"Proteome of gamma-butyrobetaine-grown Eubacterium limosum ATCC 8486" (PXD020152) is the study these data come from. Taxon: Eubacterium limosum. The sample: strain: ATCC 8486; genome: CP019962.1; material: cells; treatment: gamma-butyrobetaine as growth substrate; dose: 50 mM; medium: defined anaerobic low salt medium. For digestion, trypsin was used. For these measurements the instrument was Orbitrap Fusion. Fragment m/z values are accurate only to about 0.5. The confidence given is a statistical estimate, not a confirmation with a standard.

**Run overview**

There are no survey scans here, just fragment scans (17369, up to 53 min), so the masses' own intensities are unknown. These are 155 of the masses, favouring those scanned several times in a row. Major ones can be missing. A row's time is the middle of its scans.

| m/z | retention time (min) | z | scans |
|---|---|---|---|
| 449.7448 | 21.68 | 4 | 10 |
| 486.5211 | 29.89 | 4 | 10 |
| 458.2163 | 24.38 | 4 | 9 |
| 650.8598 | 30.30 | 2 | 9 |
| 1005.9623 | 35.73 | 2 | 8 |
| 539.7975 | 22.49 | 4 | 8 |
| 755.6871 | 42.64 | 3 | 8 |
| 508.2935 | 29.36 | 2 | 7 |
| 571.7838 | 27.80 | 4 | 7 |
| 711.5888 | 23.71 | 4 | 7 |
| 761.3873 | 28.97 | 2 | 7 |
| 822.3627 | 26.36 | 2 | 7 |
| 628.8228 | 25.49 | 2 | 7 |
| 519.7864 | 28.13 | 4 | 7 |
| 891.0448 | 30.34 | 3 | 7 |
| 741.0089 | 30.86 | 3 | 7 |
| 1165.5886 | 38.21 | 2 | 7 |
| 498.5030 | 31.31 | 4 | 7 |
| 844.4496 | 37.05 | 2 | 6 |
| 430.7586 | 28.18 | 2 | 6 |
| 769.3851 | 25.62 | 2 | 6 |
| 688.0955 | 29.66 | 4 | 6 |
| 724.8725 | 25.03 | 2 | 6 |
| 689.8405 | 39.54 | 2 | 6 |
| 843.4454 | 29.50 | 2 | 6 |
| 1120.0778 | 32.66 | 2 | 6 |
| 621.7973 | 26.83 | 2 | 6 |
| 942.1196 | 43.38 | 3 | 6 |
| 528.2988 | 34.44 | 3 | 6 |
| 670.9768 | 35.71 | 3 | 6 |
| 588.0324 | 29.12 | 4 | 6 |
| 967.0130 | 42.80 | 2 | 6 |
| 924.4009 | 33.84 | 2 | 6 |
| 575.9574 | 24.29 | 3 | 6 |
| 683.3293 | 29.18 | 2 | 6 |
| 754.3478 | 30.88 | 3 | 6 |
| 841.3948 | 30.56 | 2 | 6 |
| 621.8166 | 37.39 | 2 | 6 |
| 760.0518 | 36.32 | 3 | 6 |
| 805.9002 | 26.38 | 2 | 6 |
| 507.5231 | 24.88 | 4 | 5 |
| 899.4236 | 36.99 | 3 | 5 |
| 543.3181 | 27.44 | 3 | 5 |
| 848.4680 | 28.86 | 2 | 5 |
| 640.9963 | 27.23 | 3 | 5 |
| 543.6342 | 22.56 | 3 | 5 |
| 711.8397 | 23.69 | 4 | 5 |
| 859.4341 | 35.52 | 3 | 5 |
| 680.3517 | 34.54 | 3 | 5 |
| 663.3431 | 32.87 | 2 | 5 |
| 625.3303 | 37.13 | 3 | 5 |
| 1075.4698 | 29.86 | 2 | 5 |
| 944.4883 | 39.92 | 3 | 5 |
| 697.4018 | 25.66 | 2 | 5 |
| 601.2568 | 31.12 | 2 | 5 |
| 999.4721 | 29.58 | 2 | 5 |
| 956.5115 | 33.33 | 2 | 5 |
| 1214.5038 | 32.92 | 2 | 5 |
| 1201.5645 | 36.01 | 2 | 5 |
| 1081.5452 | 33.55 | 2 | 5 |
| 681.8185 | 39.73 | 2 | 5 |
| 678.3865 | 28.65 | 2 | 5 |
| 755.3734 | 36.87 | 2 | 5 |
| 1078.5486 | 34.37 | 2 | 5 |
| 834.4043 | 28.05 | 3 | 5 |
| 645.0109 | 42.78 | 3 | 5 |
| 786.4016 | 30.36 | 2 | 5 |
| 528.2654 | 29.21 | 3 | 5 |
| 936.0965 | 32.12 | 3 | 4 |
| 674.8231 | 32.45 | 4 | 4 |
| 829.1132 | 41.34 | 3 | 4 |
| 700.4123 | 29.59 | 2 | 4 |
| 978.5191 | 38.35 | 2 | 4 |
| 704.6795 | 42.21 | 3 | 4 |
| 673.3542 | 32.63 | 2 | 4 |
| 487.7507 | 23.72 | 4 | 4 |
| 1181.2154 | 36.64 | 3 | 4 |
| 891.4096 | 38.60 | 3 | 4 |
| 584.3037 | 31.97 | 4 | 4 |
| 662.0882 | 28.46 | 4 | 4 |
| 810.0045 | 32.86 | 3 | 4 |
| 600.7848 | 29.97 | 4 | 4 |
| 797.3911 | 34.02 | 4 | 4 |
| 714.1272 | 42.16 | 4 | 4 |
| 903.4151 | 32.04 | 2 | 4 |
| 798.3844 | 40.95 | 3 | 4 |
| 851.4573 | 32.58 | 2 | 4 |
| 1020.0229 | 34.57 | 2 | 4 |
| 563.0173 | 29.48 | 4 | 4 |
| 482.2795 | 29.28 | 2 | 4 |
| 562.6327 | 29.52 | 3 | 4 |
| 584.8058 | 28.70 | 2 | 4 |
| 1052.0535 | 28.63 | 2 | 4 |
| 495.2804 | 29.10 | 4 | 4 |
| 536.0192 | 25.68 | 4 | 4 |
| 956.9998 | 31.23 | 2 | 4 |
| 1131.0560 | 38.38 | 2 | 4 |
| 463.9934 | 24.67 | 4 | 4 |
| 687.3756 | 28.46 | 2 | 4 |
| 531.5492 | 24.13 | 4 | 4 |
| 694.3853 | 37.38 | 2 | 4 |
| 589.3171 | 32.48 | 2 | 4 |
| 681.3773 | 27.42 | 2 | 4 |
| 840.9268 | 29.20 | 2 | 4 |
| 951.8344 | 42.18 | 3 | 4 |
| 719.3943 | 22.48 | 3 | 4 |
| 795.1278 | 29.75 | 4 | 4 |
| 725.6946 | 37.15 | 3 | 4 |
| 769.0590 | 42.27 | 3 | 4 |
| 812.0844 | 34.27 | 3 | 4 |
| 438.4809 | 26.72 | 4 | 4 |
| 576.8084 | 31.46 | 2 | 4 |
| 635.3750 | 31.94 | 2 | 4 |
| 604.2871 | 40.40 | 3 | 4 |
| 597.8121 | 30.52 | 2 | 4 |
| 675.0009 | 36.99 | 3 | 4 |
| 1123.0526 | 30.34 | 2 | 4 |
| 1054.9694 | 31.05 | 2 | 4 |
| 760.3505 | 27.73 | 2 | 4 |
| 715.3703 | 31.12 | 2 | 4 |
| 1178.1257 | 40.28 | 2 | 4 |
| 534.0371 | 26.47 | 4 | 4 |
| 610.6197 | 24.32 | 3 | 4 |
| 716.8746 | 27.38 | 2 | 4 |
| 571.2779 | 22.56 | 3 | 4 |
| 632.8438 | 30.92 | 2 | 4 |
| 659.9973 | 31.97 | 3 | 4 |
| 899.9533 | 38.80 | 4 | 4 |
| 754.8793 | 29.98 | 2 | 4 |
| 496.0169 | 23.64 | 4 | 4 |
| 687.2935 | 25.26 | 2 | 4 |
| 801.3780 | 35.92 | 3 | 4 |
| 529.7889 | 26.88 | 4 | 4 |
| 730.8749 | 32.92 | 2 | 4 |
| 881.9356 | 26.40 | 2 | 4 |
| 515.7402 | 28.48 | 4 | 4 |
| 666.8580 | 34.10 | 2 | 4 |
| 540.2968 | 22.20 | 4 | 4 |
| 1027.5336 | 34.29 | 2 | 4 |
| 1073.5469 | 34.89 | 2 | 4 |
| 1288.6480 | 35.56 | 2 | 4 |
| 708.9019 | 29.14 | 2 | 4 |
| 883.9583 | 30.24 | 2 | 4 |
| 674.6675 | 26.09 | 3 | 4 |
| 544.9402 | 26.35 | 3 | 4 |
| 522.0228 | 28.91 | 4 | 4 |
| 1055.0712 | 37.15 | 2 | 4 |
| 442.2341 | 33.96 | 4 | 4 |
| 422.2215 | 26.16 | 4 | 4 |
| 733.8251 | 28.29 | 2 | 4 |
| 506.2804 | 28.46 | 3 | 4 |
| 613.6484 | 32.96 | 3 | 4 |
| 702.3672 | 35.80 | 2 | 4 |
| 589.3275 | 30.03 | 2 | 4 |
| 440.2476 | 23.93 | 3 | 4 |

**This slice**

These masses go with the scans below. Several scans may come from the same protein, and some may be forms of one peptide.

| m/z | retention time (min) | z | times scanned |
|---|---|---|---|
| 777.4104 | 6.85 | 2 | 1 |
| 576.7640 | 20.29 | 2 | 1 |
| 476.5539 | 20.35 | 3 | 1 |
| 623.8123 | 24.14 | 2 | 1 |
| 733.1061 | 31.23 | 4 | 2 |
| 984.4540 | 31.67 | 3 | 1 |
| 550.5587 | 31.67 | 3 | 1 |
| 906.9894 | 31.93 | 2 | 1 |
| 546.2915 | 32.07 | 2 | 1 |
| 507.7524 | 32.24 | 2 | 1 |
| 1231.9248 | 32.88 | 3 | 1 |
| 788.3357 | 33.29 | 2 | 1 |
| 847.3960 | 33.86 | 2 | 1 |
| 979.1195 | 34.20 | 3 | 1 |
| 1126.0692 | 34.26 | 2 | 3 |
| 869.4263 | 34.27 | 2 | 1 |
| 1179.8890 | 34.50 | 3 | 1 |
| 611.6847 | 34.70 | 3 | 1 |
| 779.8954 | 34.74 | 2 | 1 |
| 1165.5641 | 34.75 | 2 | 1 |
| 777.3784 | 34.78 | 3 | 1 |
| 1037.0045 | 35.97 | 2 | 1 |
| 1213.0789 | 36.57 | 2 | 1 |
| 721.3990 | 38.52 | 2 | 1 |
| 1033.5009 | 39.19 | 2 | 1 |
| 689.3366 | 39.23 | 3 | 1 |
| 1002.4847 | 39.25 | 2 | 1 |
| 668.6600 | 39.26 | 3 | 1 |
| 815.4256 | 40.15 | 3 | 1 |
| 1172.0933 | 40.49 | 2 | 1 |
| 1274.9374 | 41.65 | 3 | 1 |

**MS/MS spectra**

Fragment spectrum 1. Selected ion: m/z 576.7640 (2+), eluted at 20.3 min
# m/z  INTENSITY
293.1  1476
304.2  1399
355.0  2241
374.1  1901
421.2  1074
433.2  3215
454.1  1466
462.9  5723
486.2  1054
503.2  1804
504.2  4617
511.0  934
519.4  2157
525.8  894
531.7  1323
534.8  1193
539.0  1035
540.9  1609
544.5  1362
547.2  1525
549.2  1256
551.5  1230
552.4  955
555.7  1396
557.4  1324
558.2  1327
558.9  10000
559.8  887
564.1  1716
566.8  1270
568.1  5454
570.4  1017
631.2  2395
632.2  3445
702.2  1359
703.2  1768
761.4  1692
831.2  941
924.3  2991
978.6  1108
Peak annotations:
304.2: y2+
433.2: y3+
504.2: y4+
632.2: y5+
761.4: y6+
924.3: y7+
462.9: y7++
486.2: y4-H2O+
374.1: b3-H2O+
503.2: b4-H2O+
631.2: b5-H2O+
703.2: b6-NH3+
568.1: prec-H2O++
Call: EVYEQAEER
How sure: secure

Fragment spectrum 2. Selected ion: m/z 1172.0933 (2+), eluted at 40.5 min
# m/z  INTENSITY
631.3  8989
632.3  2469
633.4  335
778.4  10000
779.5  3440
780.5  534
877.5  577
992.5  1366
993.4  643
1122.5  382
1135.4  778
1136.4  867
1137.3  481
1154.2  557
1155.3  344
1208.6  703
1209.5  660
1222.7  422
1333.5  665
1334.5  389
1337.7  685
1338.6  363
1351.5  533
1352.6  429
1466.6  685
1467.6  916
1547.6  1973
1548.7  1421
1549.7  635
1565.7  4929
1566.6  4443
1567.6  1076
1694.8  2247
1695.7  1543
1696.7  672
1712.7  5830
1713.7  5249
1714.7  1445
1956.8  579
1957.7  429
Peak annotations:
631.3: y5+
778.4: y6+
992.5: y8+
1208.6: y10+
1337.7: y11+
1135.4: b10+
1222.7: b11+
1351.5: b12+
1565.7: b14+
1712.7: b15+
1956.8: b17+
1333.5: b12-H2O+
1547.6: b14-H2O+
1694.8: b15-H2O+
632.3: y5+ M+1
779.5: y6+ M+1
993.4: y8+ M+1
1209.5: y10+ M+1
1334.5: b12-H2O+ M+1
1338.6: y11+ M+1
1352.6: b12+ M+1
1548.7: b14-H2O+ M+1
1566.6: b14+ M+1
1695.7: b15-H2O+ M+1
1713.7: b15+ M+1
1957.7: b17+ M+1
Call: TYVLLAESEESEDVFPFVIR
How sure: probable

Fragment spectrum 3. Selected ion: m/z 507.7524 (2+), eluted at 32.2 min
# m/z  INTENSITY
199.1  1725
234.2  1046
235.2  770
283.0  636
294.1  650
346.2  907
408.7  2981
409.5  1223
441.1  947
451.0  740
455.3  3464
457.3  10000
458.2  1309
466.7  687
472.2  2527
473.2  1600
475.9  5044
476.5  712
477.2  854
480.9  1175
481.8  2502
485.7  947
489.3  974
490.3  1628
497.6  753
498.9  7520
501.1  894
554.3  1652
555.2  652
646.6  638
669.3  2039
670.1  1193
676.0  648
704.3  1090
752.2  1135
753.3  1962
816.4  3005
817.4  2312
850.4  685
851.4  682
Peak annotations:
294.1: y2+
441.1: y3+
554.3: y4+
669.3: y5+
816.4: y6+
408.7: y6++
457.3: y7++
199.1: b2+
346.2: b3+
850.4: b7-H2O+
498.9: prec-H2O++
555.2: y4+ M+1
Call: TPFDIFM(+15.99)K
How sure: secure

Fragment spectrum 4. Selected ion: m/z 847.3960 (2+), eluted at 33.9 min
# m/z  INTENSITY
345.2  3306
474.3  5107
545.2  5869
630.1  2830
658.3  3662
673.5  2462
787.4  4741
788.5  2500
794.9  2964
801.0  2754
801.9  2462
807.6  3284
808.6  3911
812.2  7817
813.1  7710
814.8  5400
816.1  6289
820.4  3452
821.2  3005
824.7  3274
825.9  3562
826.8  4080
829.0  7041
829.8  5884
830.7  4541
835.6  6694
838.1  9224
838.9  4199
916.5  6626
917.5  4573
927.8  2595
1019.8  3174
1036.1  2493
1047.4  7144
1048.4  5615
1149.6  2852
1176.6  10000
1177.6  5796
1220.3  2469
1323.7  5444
Peak annotations:
345.2: y3+
474.3: y4+
545.2: y5+
658.3: y6+
787.4: y7+
916.5: y8+
1047.4: y9+
1176.6: y10+
1323.7: y11+
1149.6: b11+
1220.3: b12+
630.1: b7-NH3+
838.1: prec-H2O++
788.5: y7+ M+1
917.5: y8+ M+1
1048.4: y9+ M+1
1177.6: y10+ M+1
Call: AGAGNFEMEELAEAVR
How sure: secure

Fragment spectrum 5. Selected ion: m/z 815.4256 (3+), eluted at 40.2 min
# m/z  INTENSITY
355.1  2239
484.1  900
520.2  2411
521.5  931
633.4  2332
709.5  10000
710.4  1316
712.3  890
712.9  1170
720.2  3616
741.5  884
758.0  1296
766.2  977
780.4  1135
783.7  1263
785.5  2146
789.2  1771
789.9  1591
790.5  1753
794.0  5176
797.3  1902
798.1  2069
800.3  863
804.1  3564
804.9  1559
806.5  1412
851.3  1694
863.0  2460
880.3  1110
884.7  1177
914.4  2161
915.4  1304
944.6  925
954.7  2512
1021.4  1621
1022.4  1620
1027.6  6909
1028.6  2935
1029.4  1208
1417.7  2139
Peak annotations:
520.2: y4+
633.4: y5+
720.2: y6+
851.3: y7+
1021.4: y9+
1417.7: y13+
709.5: y13++
766.2: y14++
484.1: b4+
914.4: b8+
1027.6: b9+
712.9: b13++
797.3: b15++
863.0: b16++
915.4: b8+ M+1
1028.6: b9+ M+1
Call: IQEISPVFIPEGIGLMSIDEEK
How sure: probable

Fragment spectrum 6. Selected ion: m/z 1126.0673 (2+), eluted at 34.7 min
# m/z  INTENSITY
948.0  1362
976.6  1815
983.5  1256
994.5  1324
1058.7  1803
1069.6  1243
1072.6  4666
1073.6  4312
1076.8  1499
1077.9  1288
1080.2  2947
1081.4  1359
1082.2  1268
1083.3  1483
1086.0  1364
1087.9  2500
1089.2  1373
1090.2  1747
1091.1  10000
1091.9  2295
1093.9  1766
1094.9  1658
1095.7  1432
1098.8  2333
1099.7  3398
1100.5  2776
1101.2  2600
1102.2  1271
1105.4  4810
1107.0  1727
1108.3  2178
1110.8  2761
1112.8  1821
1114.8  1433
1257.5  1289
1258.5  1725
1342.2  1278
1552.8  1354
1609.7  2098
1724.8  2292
Peak annotations:
1099.7: y9+
1257.5: y11+
1552.8: y14+
1609.7: y15+
1724.8: y16+
948.0: y18++
994.5: b11+
976.6: b11-H2O+
1100.5: y9+ M+1
Call: GVISGIN(+0.98)GPVVTGTNMTAFQMR
How sure: probable

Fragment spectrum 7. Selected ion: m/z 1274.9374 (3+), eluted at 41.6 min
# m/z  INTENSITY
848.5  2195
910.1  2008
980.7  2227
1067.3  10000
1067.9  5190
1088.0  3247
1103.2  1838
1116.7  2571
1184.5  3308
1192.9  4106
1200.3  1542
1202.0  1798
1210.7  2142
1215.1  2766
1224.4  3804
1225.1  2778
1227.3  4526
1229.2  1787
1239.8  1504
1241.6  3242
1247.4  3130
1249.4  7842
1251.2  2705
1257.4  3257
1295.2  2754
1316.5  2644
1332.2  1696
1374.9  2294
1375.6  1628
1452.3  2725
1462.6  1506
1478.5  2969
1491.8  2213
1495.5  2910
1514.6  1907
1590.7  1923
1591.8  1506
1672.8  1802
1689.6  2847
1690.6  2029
Peak annotations:
1249.4: y11+
1462.6: y14+
1067.3: y20++
1116.7: y21++
1224.4: y23++
1316.5: y25++
1495.5: y28++
1590.7: b15+
1689.6: b16+
1672.8: y16-H2O+
1591.8: b15+ M+1
Call: TAVDDVMTVEEAIDTVPDTELDAAAETDVTETIVDK selected as M+1
How sure: probable

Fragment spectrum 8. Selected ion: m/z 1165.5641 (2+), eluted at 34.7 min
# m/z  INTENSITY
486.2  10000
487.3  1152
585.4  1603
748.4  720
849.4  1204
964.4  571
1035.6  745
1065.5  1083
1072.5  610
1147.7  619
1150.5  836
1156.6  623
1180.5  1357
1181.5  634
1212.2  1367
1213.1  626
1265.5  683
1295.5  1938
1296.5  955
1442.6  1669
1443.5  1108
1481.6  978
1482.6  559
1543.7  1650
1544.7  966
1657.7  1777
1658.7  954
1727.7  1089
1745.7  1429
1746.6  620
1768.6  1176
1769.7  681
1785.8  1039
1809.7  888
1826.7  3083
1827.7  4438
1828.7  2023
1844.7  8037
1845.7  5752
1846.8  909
Peak annotations:
486.2: y4+
585.4: y5+
748.4: y6+
849.4: y7+
964.4: y8+
1065.5: y9+
1180.5: y10+
1295.5: y11+
1442.6: y12+
1543.7: y13+
1657.7: y14+
1785.8: y15+
1035.6: b9+
1150.5: b10+
1265.5: b11+
1481.6: b13+
1745.7: b15+
1844.7: b16+
1727.7: b15-H2O+
1826.7: b16-H2O+
1827.7: b16-NH3+
1156.6: prec-H2O++
487.3: y4+ M+1
1181.5: y10+ M+1
1296.5: y11+ M+1
1443.5: y12+ M+1
1482.6: b13+ M+1
1544.7: y13+ M+1
1658.7: y14+ M+1
1746.6: b15+ M+1
1828.7: b16-NH3+ M+1
1845.7: b16+ M+1
Call: VGFLQQNTFDDTDTYVPLEK
How sure: secure

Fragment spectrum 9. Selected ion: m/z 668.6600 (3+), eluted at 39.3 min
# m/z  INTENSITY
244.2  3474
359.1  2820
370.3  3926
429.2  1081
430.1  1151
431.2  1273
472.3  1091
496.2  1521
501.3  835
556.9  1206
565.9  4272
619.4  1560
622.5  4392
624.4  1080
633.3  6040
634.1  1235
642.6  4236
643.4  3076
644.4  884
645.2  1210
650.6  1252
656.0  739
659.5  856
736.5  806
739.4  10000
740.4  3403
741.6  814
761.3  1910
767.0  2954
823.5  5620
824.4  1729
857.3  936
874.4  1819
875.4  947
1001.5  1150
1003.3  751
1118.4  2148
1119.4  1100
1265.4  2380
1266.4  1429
Peak annotations:
244.2: y2+
359.1: y3+
472.3: y4+
739.4: y7+
370.3: y7++
1001.5: y9+
501.3: y9++
565.9: y10++
622.5: y11++
736.5: y13++
761.3: b7+
874.4: b8+
1003.3: b9+
1118.4: b10+
1265.4: b11+
633.3: b11++
767.0: b14++
823.5: b15++
556.9: y10-H2O++
645.2: b6-NH3+
857.3: b8-NH3+
624.4: b11-H2O++ or y6-H2O+
740.4: y7+ M+1
875.4: b8+ M+1
1119.4: b10+ M+1
1266.4: b11+ M+1
Call: GNEMTEVIEDFPGLIDPK
How sure: secure

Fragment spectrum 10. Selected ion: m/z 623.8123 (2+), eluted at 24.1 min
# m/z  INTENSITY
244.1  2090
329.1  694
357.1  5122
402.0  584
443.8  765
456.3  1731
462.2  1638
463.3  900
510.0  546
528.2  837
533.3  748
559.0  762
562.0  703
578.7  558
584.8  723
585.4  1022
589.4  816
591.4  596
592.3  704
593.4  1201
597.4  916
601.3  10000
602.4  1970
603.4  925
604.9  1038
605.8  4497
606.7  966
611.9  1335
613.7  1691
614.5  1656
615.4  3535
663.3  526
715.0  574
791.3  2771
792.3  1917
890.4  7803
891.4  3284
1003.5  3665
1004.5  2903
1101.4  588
Peak annotations:
462.2: y4+
533.3: y5+
791.3: y7+
890.4: y8+
1003.5: y9+
244.1: b2+
357.1: b3+
456.3: b4+
329.1: a3+
891.4: y8+ M+1
1004.5: y9+ M+1
Call: NEIVEEASVEK
How sure: secure

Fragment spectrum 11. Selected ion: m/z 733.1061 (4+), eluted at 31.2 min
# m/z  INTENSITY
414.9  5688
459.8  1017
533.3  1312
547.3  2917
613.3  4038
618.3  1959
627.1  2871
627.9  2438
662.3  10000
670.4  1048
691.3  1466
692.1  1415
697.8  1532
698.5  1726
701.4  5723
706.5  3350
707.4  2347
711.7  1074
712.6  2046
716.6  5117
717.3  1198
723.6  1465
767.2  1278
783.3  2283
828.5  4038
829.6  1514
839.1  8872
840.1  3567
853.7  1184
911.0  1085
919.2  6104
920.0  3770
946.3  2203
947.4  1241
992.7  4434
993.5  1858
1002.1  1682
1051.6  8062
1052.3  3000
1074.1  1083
Peak annotations:
618.3: y6+
828.5: y8+
414.9: y8++
723.6: y15++
839.1: y18++
919.2: y19++
992.7: y20++
662.3: y20+++
1074.1: y21++
716.6: y21+++
783.3: b7+
946.3: b8+
547.3: b9++
627.1: b10++
1002.1: b19++
1051.6: b20++
701.4: b20+++
613.3: b5+ or y19+++
829.6: y8+ M+1
947.4: b8+ M+1
Call: ADHC(+57.02)EGLYFC(+57.02)GSSVHPGAGVPIVLTSAK
How sure: probable

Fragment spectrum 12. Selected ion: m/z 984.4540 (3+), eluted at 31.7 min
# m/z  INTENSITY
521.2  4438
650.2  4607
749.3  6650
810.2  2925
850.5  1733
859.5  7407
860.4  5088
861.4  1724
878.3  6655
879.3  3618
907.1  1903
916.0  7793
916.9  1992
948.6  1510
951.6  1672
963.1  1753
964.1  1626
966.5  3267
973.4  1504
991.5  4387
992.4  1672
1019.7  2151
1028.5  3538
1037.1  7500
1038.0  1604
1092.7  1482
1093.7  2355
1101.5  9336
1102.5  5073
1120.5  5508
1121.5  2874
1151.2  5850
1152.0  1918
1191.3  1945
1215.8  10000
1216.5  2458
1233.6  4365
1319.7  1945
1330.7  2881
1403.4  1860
Peak annotations:
521.2: y5+
650.2: y6+
749.3: y7+
878.3: y8+
991.5: y9+
1120.5: y10+
1233.6: y11+
1019.7: y18++
810.2: b15++
859.5: b16++
916.0: b17++
1037.1: b19++
1101.5: b20++
1151.2: b21++
1215.8: b22++
1330.7: b24++
973.4: y9-H2O+
1216.5: y11-NH3+
850.5: b16-H2O++
907.1: b17-H2O++
1092.7: b20-H2O++
879.3: y8+ M+1
992.4: y9+ M+1
1121.5: y10+ M+1
Call: EAIAQDLGDGKM(+15.99)EDEVIEIEVEDDGSK selected as M+1
How sure: probable

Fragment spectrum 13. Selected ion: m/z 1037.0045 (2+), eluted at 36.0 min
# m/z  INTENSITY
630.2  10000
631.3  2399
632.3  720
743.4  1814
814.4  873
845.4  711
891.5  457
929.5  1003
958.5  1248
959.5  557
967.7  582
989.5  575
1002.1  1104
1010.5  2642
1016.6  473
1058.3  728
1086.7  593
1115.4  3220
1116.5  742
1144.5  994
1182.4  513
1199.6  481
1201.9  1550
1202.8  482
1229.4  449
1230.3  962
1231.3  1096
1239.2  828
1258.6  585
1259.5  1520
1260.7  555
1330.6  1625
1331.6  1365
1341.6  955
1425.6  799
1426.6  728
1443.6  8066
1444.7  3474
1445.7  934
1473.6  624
Peak annotations:
630.2: y5+
743.4: y6+
814.4: y7+
929.5: y8+
1058.3: y9+
1115.4: y10+
1341.6: y12+
845.4: b7+
958.5: b8+
1144.5: b10+
1259.5: b11+
1330.6: b12+
1443.6: b13+
1425.6: b13-H2O+
631.3: y5+ M+1
959.5: b8+ M+1
1260.7: b11+ M+1
1331.6: b12+ M+1
1444.7: b13+ M+1
Call: LQEMVMLIGEDALPDDQR
How sure: probable

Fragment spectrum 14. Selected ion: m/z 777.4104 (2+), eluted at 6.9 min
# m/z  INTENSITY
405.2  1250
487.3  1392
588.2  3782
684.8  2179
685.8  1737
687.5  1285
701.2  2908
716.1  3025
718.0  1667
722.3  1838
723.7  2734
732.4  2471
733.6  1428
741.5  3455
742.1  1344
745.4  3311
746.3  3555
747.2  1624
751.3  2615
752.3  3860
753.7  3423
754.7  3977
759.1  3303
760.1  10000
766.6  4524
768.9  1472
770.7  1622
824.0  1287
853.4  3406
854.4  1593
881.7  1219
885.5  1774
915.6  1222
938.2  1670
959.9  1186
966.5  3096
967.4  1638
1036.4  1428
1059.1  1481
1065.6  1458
Peak annotations:
766.6: y6+
853.4: y7+
966.5: y8+
1065.6: y9+
588.2: b5+
487.3: y4-NH3+
854.4: y7+ M+1
967.4: y8+ M+1
Call: VFELVISFDIEDK
How sure: probable

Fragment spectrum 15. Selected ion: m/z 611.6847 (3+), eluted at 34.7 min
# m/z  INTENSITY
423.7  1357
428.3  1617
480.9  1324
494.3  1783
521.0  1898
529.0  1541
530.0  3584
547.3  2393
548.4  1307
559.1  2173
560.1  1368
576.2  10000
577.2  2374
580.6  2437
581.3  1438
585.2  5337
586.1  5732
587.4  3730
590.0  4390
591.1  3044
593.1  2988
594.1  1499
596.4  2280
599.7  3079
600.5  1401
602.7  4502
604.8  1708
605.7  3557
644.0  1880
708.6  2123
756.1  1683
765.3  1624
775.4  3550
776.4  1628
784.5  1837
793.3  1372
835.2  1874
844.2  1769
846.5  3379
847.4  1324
Peak annotations:
547.3: y5+
775.4: y7+
846.5: y8+
423.7: y8++
428.3: b4+
494.3: b9++
530.0: b10++
587.4: b11++
708.6: b13++
793.3: b15++
644.0: b12++ or y12-H2O++
844.2: b16++ or y16-H2O++
605.7: prec-H2O+++
776.4: y7+ M+1
847.4: y8+ M+1
Call: KVSITPTFLADIELGTK
How sure: secure

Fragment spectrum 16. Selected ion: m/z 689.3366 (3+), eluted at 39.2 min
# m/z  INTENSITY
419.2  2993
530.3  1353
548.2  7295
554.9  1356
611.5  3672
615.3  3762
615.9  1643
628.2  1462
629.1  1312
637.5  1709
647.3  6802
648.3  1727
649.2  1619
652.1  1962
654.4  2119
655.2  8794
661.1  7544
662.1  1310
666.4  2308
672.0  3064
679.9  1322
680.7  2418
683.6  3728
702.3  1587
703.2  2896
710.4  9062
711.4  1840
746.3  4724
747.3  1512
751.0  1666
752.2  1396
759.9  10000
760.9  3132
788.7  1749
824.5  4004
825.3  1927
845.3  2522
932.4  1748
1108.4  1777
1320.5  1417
Peak annotations:
419.2: y3+
548.2: y4+
647.3: y5+
746.3: y6+
845.3: y7+
1108.4: b10+
554.9: b10++
611.5: b11++
1320.5: b12+
661.1: b12++
710.4: b13++
759.9: b14++
824.5: b15++
530.3: y4-H2O+
652.1: b12-H2O++
751.0: b14-H2O++
683.6: prec-H2O+++
747.3: y6+ M+1
Call: EDGSYNIETVLVVVEDER
How sure: probable

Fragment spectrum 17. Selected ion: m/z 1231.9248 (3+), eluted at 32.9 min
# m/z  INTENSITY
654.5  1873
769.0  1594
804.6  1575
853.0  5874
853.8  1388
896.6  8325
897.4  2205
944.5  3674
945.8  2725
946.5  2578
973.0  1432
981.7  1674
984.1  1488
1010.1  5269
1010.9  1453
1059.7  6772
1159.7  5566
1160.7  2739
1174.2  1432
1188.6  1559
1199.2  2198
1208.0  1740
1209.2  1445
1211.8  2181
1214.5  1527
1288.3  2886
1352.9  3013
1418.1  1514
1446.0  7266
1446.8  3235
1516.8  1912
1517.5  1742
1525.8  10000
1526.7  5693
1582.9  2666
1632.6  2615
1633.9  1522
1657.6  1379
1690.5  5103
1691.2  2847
Peak annotations:
944.5: y8+
654.5: y11++
769.0: y14++
853.0: y16++
896.6: y17++
981.7: y19++
1010.1: y20++
1059.7: y21++
1159.7: y23++
1288.3: y26++
1352.9: y27++
1446.0: y29++
1525.8: y30++
1632.6: y32++
1690.5: y33++
1516.8: y30-H2O++
804.6: y15++ or b8+
Call: AGSVDTLC(+57.02)GEEGSISIVGAVSPAGGDFSEPVTENTKR
How sure: probable

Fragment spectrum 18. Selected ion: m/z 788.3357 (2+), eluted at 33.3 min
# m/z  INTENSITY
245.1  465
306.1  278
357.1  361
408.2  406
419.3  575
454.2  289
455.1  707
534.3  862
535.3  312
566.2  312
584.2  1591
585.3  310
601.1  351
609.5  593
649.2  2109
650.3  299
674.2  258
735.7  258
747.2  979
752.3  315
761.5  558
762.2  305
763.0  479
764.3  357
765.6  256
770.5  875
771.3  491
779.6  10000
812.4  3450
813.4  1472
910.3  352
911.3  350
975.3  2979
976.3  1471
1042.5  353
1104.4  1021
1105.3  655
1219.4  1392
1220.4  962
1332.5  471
Peak annotations:
306.1: y2+
419.3: y3+
534.3: y4+
649.2: y5+
812.4: y6+
975.3: y7+
1104.4: y8+
1219.4: y9+
1332.5: y10+
357.1: b3+
601.1: b5+
764.3: b6+
1042.5: b8+
454.2: b4-H2O+
455.1: b4-NH3+
584.2: b5-NH3+
747.2: b6-NH3+
910.3: b7-NH3+
779.6: prec-H2O++
535.3: y4+ M+1
585.3: b5-NH3+ M+1
650.3: y5+ M+1
813.4: y6+ M+1
976.3: y7+ M+1
1105.3: y8+ M+1
1220.4: y9+ M+1
Call: QDIDEYYDDLMR
How sure: secure

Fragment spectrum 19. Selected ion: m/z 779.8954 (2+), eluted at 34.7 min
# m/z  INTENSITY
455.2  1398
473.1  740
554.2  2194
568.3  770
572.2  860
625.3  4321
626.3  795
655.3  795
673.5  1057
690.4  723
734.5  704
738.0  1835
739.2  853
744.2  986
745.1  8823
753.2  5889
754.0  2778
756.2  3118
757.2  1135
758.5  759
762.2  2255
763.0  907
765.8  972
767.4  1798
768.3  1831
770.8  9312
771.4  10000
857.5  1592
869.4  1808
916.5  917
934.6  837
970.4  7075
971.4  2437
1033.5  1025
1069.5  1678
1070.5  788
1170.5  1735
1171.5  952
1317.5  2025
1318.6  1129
Peak annotations:
568.3: y4+
625.3: y5+
756.2: y6+
869.4: y7+
970.4: y8+
1069.5: y9+
1170.5: y10+
1317.5: y11+
690.4: b6+
934.6: b8+
473.1: b4-NH3+
572.2: b5-NH3+
916.5: b8-H2O+
770.8: prec-H2O++
626.3: y5+ M+1
757.2: y6+ M+1
971.4: y8+ M+1
1070.5: y9+ M+1
1171.5: y10+ M+1
1318.6: y11+ M+1
Call: QLFTVTLMGEEYK
How sure: secure

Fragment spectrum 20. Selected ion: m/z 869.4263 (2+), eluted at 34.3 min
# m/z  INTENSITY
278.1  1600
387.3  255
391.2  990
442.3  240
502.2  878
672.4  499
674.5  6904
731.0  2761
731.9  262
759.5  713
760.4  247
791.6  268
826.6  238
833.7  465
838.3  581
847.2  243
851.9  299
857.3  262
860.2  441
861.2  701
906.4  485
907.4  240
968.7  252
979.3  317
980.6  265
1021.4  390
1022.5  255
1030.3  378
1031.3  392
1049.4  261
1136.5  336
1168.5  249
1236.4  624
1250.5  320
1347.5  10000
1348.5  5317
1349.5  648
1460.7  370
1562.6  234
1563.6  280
Peak annotations:
387.3: y3+
502.2: y4+
672.4: y6+
759.5: y7+
906.4: y8+
1021.4: y9+
1136.5: y10+
1250.5: y11+
1347.5: y12+
674.5: y12++
1460.7: y13+
731.0: y13++
278.1: b2+
391.2: b3+
979.3: b8+
1236.4: b11+
1563.6: b14+
1049.4: b9-NH3+
760.4: y7+ M+1
907.4: y8+ M+1
1022.5: y9+ M+1
1348.5: y12+ M+1
Call: YNIPNDDFSGIDVLR
How sure: secure

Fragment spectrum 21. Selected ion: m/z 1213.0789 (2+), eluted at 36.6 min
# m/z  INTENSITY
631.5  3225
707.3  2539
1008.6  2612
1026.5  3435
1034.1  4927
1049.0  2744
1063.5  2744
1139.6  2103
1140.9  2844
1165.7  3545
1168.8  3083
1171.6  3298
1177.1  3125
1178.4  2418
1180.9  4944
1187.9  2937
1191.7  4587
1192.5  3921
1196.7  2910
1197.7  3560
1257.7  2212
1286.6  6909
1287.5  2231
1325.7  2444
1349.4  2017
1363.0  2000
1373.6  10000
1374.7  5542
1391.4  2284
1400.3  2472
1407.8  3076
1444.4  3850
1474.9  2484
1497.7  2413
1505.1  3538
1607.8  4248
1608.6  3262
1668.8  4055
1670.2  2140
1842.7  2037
Peak annotations:
707.3: y6+
1008.6: y9+
1171.6: y10+
1286.6: y11+
1373.6: y12+
1607.8: y14+
1139.6: b10+
1287.5: y11+ M+1
1374.7: y12+ M+1
1608.6: y14+ M+1
Call: LLEEVSFYASDYDADTFVVNK
How sure: probable

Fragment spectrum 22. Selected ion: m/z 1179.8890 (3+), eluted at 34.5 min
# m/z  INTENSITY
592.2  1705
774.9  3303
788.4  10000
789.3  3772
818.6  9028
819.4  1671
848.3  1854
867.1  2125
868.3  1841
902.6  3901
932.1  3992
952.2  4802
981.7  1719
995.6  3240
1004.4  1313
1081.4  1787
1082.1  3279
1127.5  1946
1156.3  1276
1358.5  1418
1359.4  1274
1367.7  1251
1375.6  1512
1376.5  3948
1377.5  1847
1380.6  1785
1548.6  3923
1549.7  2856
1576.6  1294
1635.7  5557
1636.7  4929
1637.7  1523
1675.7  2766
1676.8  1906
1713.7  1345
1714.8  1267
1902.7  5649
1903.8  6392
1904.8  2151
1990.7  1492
Against scan 17, the neutral mass is about 156.11 Da lighter. Shifted by that mass, divided by the ion's charge: that scan's y8+ to 788.4 (y7+ here), y16++ to 774.9 (y15++ here), y17++ to 818.6 (y16++ here), y20++ to 932.1 (y19++ here), y21++ to 981.7 (y20++ here).
Peak annotations:
592.2: y5+
788.4: y7+
1004.4: y9+
1380.6: y13+
1548.6: y15+
774.9: y15++
1635.7: y16+
818.6: y16++
932.1: y19++
981.7: y20++
1081.4: y22++
1367.7: y28++
1376.5: b14+
1576.6: b16+
1675.7: b17+
867.1: b18++
902.6: b19++
1902.7: b20+
952.2: b20++
995.6: b21++
1375.6: b29++
1127.5: b25-H2O++
1358.5: b14-H2O+ or y28-H2O++
789.3: y7+ M+1
1377.5: b14+ M+1
1549.7: y15+ M+1
1636.7: y16+ M+1
1676.8: b17+ M+1
1903.8: b20+ M+1
Call: AGSVDTLC(+57.02)GEEGSISIVGAVSPAGGDFSEPVTENTK
How sure: probable

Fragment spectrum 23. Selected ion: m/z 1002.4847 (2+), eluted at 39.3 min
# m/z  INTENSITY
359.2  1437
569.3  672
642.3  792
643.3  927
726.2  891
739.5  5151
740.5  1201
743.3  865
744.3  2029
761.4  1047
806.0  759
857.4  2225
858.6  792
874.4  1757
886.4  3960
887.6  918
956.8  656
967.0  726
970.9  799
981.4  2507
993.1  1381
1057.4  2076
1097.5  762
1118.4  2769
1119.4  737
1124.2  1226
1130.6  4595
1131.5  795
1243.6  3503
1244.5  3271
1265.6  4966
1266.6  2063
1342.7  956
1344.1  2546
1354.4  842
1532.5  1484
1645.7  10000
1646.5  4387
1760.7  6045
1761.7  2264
The same neutral mass as scan 9, in a different charge state and at about the same time. The peaks in common include that scan's b7+, b8+, b10+, b11+, y3+ and y7+.
Peak annotations:
359.2: y3+
642.3: y6+
739.5: y7+
886.4: y8+
1130.6: y10+
1243.6: y11+
1342.7: y12+
761.4: b7+
874.4: b8+
1118.4: b10+
1265.6: b11+
1532.5: b14+
1645.7: b15+
1760.7: b16+
743.3: b7-H2O+
744.3: b7-NH3+
857.4: b8-NH3+
993.1: prec-H2O++
740.5: y7+ M+1
1119.4: b10+ M+1
1131.5: y10+ M+1
1244.5: y11+ M+1
1266.6: b11+ M+1
1646.5: b15+ M+1
1761.7: b16+ M+1
Call: GNEMTEVIEDFPGLIDPK
How sure: secure

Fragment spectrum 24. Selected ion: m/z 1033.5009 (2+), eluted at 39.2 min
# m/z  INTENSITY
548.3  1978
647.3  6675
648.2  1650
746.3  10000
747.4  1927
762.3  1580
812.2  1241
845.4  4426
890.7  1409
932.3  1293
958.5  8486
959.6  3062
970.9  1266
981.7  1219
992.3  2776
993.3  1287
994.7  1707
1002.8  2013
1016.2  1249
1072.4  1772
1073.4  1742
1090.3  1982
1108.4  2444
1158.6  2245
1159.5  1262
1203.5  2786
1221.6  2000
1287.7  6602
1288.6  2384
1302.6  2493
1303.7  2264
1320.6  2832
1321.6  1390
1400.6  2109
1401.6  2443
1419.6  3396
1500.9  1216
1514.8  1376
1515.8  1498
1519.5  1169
The same neutral mass as scan 16, in a different charge state and at about the same time. The peaks in common include that scan's b10+, b12+, y4+, y5+, y6+ and y7+.
Peak annotations:
548.3: y4+
647.3: y5+
746.3: y6+
845.4: y7+
958.5: y8+
1158.6: y10+
1287.7: y11+
1400.6: y12+
1514.8: y13+
1108.4: b10+
1221.6: b11+
1320.6: b12+
1419.6: b13+
762.3: b7-NH3+
992.3: b9-NH3+
1203.5: b11-H2O+
1302.6: b12-H2O+
1401.6: b13-H2O+
747.4: y6+ M+1
959.6: y8+ M+1
993.3: b9-NH3+ M+1
1159.5: y10+ M+1
1288.6: y11+ M+1
1303.7: b12-H2O+ M+1
1321.6: b12+ M+1
1515.8: y13+ M+1
Call: EDGSYNIETVLVVVEDER
How sure: secure

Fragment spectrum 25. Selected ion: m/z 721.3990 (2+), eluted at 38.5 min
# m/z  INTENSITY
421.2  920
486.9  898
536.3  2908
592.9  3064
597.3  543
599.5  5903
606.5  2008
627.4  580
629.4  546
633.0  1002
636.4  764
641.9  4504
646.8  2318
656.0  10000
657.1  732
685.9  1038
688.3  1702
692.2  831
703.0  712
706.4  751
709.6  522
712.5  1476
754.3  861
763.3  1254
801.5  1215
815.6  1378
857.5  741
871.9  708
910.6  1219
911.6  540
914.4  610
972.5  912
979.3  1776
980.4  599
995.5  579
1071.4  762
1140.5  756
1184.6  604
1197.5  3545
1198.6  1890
Peak annotations:
688.3: y6+
801.5: y7+
914.4: y8+
629.4: y11++
754.3: b7+
910.6: b8+
1197.5: b11+
599.5: b11++
656.0: b12++ or y12-H2O++
712.5: prec-H2O++
911.6: b8+ M+1
1198.6: b11+ M+1
Call: LAVDELLRDDGLL
How sure: secure

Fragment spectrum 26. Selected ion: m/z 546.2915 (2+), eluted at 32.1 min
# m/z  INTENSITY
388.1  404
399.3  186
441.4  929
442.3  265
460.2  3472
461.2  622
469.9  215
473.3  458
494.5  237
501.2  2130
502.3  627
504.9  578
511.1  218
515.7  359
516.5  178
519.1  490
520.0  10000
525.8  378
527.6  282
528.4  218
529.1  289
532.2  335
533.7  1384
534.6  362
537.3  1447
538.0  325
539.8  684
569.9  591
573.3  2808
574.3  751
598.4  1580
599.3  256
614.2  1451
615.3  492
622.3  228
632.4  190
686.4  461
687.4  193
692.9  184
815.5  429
Peak annotations:
460.2: y4+
573.3: y5+
686.4: y6+
815.5: y7+
632.4: b5+
388.1: b3-H2O+
501.2: b4-H2O+
614.2: b5-H2O+
537.3: prec-H2O++
461.2: y4+ M+1
502.3: b4-H2O+ M+1
574.3: y5+ M+1
615.3: b5-H2O+ M+1
687.4: y6+ M+1
Call: EFEILN(+0.98)GLR
How sure: probable

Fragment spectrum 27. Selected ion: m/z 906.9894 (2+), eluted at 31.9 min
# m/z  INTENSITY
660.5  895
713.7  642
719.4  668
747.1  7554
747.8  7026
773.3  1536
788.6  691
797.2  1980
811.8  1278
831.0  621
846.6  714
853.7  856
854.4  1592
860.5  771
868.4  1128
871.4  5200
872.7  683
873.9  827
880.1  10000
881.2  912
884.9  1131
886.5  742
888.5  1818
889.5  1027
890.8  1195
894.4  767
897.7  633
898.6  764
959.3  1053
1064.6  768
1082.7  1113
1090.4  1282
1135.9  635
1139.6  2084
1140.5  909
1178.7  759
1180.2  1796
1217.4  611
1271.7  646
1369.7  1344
Peak annotations:
660.5: y8+
773.3: y9+
886.5: y10+
1082.7: y12+
1139.6: y13+
1369.7: y15+
868.4: y10-H2O+
1064.6: y12-H2O+
1140.5: y13+ M+1
Call: EAAATTEGPVLILAGAGSGK
How sure: probable

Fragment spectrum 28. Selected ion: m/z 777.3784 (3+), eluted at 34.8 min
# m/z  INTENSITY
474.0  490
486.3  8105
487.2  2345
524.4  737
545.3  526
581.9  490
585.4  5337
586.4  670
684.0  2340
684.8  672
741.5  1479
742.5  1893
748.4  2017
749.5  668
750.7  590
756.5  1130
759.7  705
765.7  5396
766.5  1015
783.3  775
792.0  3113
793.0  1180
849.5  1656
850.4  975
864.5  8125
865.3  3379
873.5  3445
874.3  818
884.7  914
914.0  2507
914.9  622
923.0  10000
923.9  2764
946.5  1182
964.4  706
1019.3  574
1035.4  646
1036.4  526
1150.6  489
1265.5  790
Same neutral mass as scan 8, in a different charge state and at about the same time. The peaks in common include scan 8's b9+, b10+, b11+, y4+, y5+, y6+, y7+ and y8+.
Peak annotations:
486.3: y4+
585.4: y5+
748.4: y6+
849.5: y7+
964.4: y8+
545.3: b5+
1035.4: b9+
1150.6: b10+
1265.5: b11+
684.0: b12++
741.5: b13++
792.0: b14++
873.5: b15++
923.0: b16++
946.5: y8-H2O+
581.9: y10-H2O++
864.5: b15-H2O++
914.0: b16-H2O++
487.2: y4+ M+1
586.4: y5+ M+1
749.5: y6+ M+1
850.4: y7+ M+1
1036.4: b9+ M+1
Call: VGFLQQNTFDDTDTYVPLEK
How sure: probable

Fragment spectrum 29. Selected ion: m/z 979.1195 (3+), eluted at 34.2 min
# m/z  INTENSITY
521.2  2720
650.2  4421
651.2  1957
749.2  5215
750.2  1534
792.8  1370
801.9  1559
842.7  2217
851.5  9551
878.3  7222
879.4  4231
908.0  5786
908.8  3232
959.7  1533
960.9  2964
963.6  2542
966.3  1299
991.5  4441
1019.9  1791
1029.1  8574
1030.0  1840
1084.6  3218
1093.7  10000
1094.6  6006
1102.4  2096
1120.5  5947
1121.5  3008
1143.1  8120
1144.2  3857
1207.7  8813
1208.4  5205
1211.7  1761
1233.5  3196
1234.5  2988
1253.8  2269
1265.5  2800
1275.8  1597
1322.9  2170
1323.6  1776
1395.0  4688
Peak annotations:
521.2: y5+
650.2: y6+
749.2: y7+
878.3: y8+
991.5: y9+
1120.5: y10+
1233.5: y11+
1211.7: y22++
1275.8: y23++
801.9: b15++
851.5: b16++
908.0: b17++
1029.1: b19++
1093.7: b20++
1143.1: b21++
1207.7: b22++
1265.5: b23++
1322.9: b24++
1395.0: b26++
1102.4: y10-H2O+
792.8: b15-H2O++
963.6: b18-H2O++
1019.9: b19-H2O++
1084.6: b20-H2O++
651.2: y6+ M+1
750.2: y7+ M+1
879.4: y8+ M+1
1121.5: y10+ M+1
1234.5: y11+ M+1
Call: EAIAQDLGDGKMEDEVIEIEVEDDGSK selected as M+1
How sure: secure

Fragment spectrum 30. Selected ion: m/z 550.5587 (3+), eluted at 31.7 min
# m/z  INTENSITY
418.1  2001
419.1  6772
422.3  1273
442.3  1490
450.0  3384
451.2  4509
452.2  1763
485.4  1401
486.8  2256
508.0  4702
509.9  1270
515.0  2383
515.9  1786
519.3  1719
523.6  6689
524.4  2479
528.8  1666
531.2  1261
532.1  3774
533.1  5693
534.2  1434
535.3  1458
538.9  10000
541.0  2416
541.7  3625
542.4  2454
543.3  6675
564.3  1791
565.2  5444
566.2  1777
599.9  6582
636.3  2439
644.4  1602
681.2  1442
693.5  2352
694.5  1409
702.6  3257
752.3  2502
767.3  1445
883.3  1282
Peak annotations:
565.2: y5+
636.3: y6+
767.3: y7+
485.4: y9++
702.6: y13++
681.2: b6+
752.3: b7+
883.3: b8+
442.3: b8++
508.0: b9++
543.3: b10++
644.4: b12++
450.0: y8++ or y4+
566.2: y5+ M+1
Call: DMGYDVAMMADSTSR
How sure: secure

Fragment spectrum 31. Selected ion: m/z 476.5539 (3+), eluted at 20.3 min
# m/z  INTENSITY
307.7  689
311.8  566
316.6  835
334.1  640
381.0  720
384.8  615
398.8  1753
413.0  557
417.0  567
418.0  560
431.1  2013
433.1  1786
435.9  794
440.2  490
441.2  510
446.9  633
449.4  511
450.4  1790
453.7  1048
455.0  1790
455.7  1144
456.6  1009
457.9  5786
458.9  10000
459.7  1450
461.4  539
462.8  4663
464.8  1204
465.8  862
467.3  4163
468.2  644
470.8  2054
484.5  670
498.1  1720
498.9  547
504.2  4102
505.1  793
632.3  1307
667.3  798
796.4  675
Peak annotations:
433.1: y3+
632.3: y5+
316.6: y5++
667.3: b5+
334.1: b5++
796.4: b6+
398.8: b6++
498.1: b8++
453.7: b7-H2O++ or y7-H2O++
462.8: y7++ or b7++
504.2: y4+ or b4+
470.8: prec-H2O+++
Call: M(+15.99)KEVYEQAEER
How sure: secure

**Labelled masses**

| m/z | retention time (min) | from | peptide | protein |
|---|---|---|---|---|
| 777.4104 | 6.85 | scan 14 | VFELVISFDIEDK | UPF0473 protein B2M23_07745 (A0AAC9QTL1) |
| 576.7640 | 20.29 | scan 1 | EVYEQAEER | ATP-dependent protease ATP-binding subunit HslU (A0AAC9QXB7) |
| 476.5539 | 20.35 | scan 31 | M(+15.99)KEVYEQAEER | ATP-dependent protease ATP-binding subunit HslU (A0AAC9QXB7) |
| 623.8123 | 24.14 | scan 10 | NEIVEEASVEK | pcrA |
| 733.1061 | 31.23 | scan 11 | ADHC(+57.02)EGLYFC(+57.02)GSSVHPGAGVPIVLTSAK | Dehydrosqualene desaturase (A0AAC9W384) |
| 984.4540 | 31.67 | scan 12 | EAIAQDLGDGKM(+15.99)EDEVIEIEVEDDGSK selected as M+1 | ATP-dependent protease ATP-binding subunit HslU (A0AAC9QXB7) |
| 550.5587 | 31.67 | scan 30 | DMGYDVAMMADSTSR | atpA |
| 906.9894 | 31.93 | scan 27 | EAAATTEGPVLILAGAGSGK | pcrA |
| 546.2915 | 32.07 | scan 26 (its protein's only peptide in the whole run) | EFEILN(+0.98)GLR | larC (rests on one peptide) |
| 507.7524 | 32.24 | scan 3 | TPFDIFM(+15.99)K | ATP-dependent protease ATP-binding subunit HslU (A0AAC9QXB7) |
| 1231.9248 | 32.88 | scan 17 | AGSVDTLC(+57.02)GEEGSISIVGAVSPAGGDFSEPVTENTKR | atpA |
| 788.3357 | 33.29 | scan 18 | QDIDEYYDDLMR | atpA |
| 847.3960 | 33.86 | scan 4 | AGAGNFEMEELAEAVR | Peptidase U32 (A0AAC9W2W2) |
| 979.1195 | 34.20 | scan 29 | EAIAQDLGDGKMEDEVIEIEVEDDGSK selected as M+1 | ATP-dependent protease ATP-binding subunit HslU (A0AAC9QXB7) |
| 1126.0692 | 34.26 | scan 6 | GVISGIN(+0.98)GPVVTGTNMTAFQMR | atpA |
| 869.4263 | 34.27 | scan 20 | YNIPNDDFSGIDVLR | atpA |
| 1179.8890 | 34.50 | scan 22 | AGSVDTLC(+57.02)GEEGSISIVGAVSPAGGDFSEPVTENTK | atpA |
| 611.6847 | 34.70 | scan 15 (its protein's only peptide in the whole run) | KVSITPTFLADIELGTK | a variant or close relative of Helix-turn-helix transcriptional regulator (A0ABT5UU40) (rests on one peptide) |
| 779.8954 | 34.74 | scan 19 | QLFTVTLMGEEYK | DUF3786 domain-containing protein (A0AAC9QTW6) |
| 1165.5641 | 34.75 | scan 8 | VGFLQQNTFDDTDTYVPLEK | atpA |
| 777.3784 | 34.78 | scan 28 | VGFLQQNTFDDTDTYVPLEK | atpA |
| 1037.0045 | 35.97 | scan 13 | LQEMVMLIGEDALPDDQR | atpA |
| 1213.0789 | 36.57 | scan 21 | LLEEVSFYASDYDADTFVVNK | ATP-dependent protease ATP-binding subunit HslU (A0AAC9QXB7) |
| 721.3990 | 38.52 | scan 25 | LAVDELLRDDGLL | Dehydrosqualene desaturase (A0AAC9W384) |
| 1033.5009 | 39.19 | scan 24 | EDGSYNIETVLVVVEDER | atpA |
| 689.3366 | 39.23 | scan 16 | EDGSYNIETVLVVVEDER | atpA |
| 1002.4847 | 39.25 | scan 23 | GNEMTEVIEDFPGLIDPK | atpA |
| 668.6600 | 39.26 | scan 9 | GNEMTEVIEDFPGLIDPK | atpA |
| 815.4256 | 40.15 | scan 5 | IQEISPVFIPEGIGLMSIDEEK | atpA |
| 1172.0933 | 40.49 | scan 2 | TYVLLAESEESEDVFPFVIR | UPF0473 protein B2M23_07745 (A0AAC9QTL1) |
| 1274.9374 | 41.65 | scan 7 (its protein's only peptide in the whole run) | TAVDDVMTVEEAIDTVPDTELDAAAETDVTETIVDK selected as M+1 | Uncharacterized protein (A0AAC9W3S8) (rests on one peptide) |

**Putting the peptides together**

- Scans 1, 3, 12, 21, 29 and 31: 5 peptides of ATP-dependent protease ATP-binding subunit HslU (B2M23_19130, A0AAC9QXB7). These scans cover residues 118-128, 149-156, 187-213 and 432-452 of its 473 residues.
- Scans 2 and 14: 2 peptides of UPF0473 protein B2M23_07745 (B2M23_07745, A0AAC9QTL1). These scans cover residues 17-49 of its 100 residues.
- Scans 5, 6, 8, 9, 13, 16, 17, 18, 20, 22, 23, 24, 28 and 30: 11 peptides of V-type ATP synthase alpha chain (atpA, A0AAC9QWM9). These scans cover residues 11-32, 101-122, 170-187, 271-288, 327-341, 377-413, 476-493, 504-523 and 565-591 of its 595 residues.
- Scans 10 and 27: 2 peptides of ATP-dependent DNA helicase (pcrA, A0AAC9QUP8). These scans cover residues 13-32 and 648-658 of its 734 residues.
- Scans 11 and 25: 2 peptides of Dehydrosqualene desaturase (B2M23_13185, A0AAC9W384). These scans cover residues 459-499 of its 499 residues.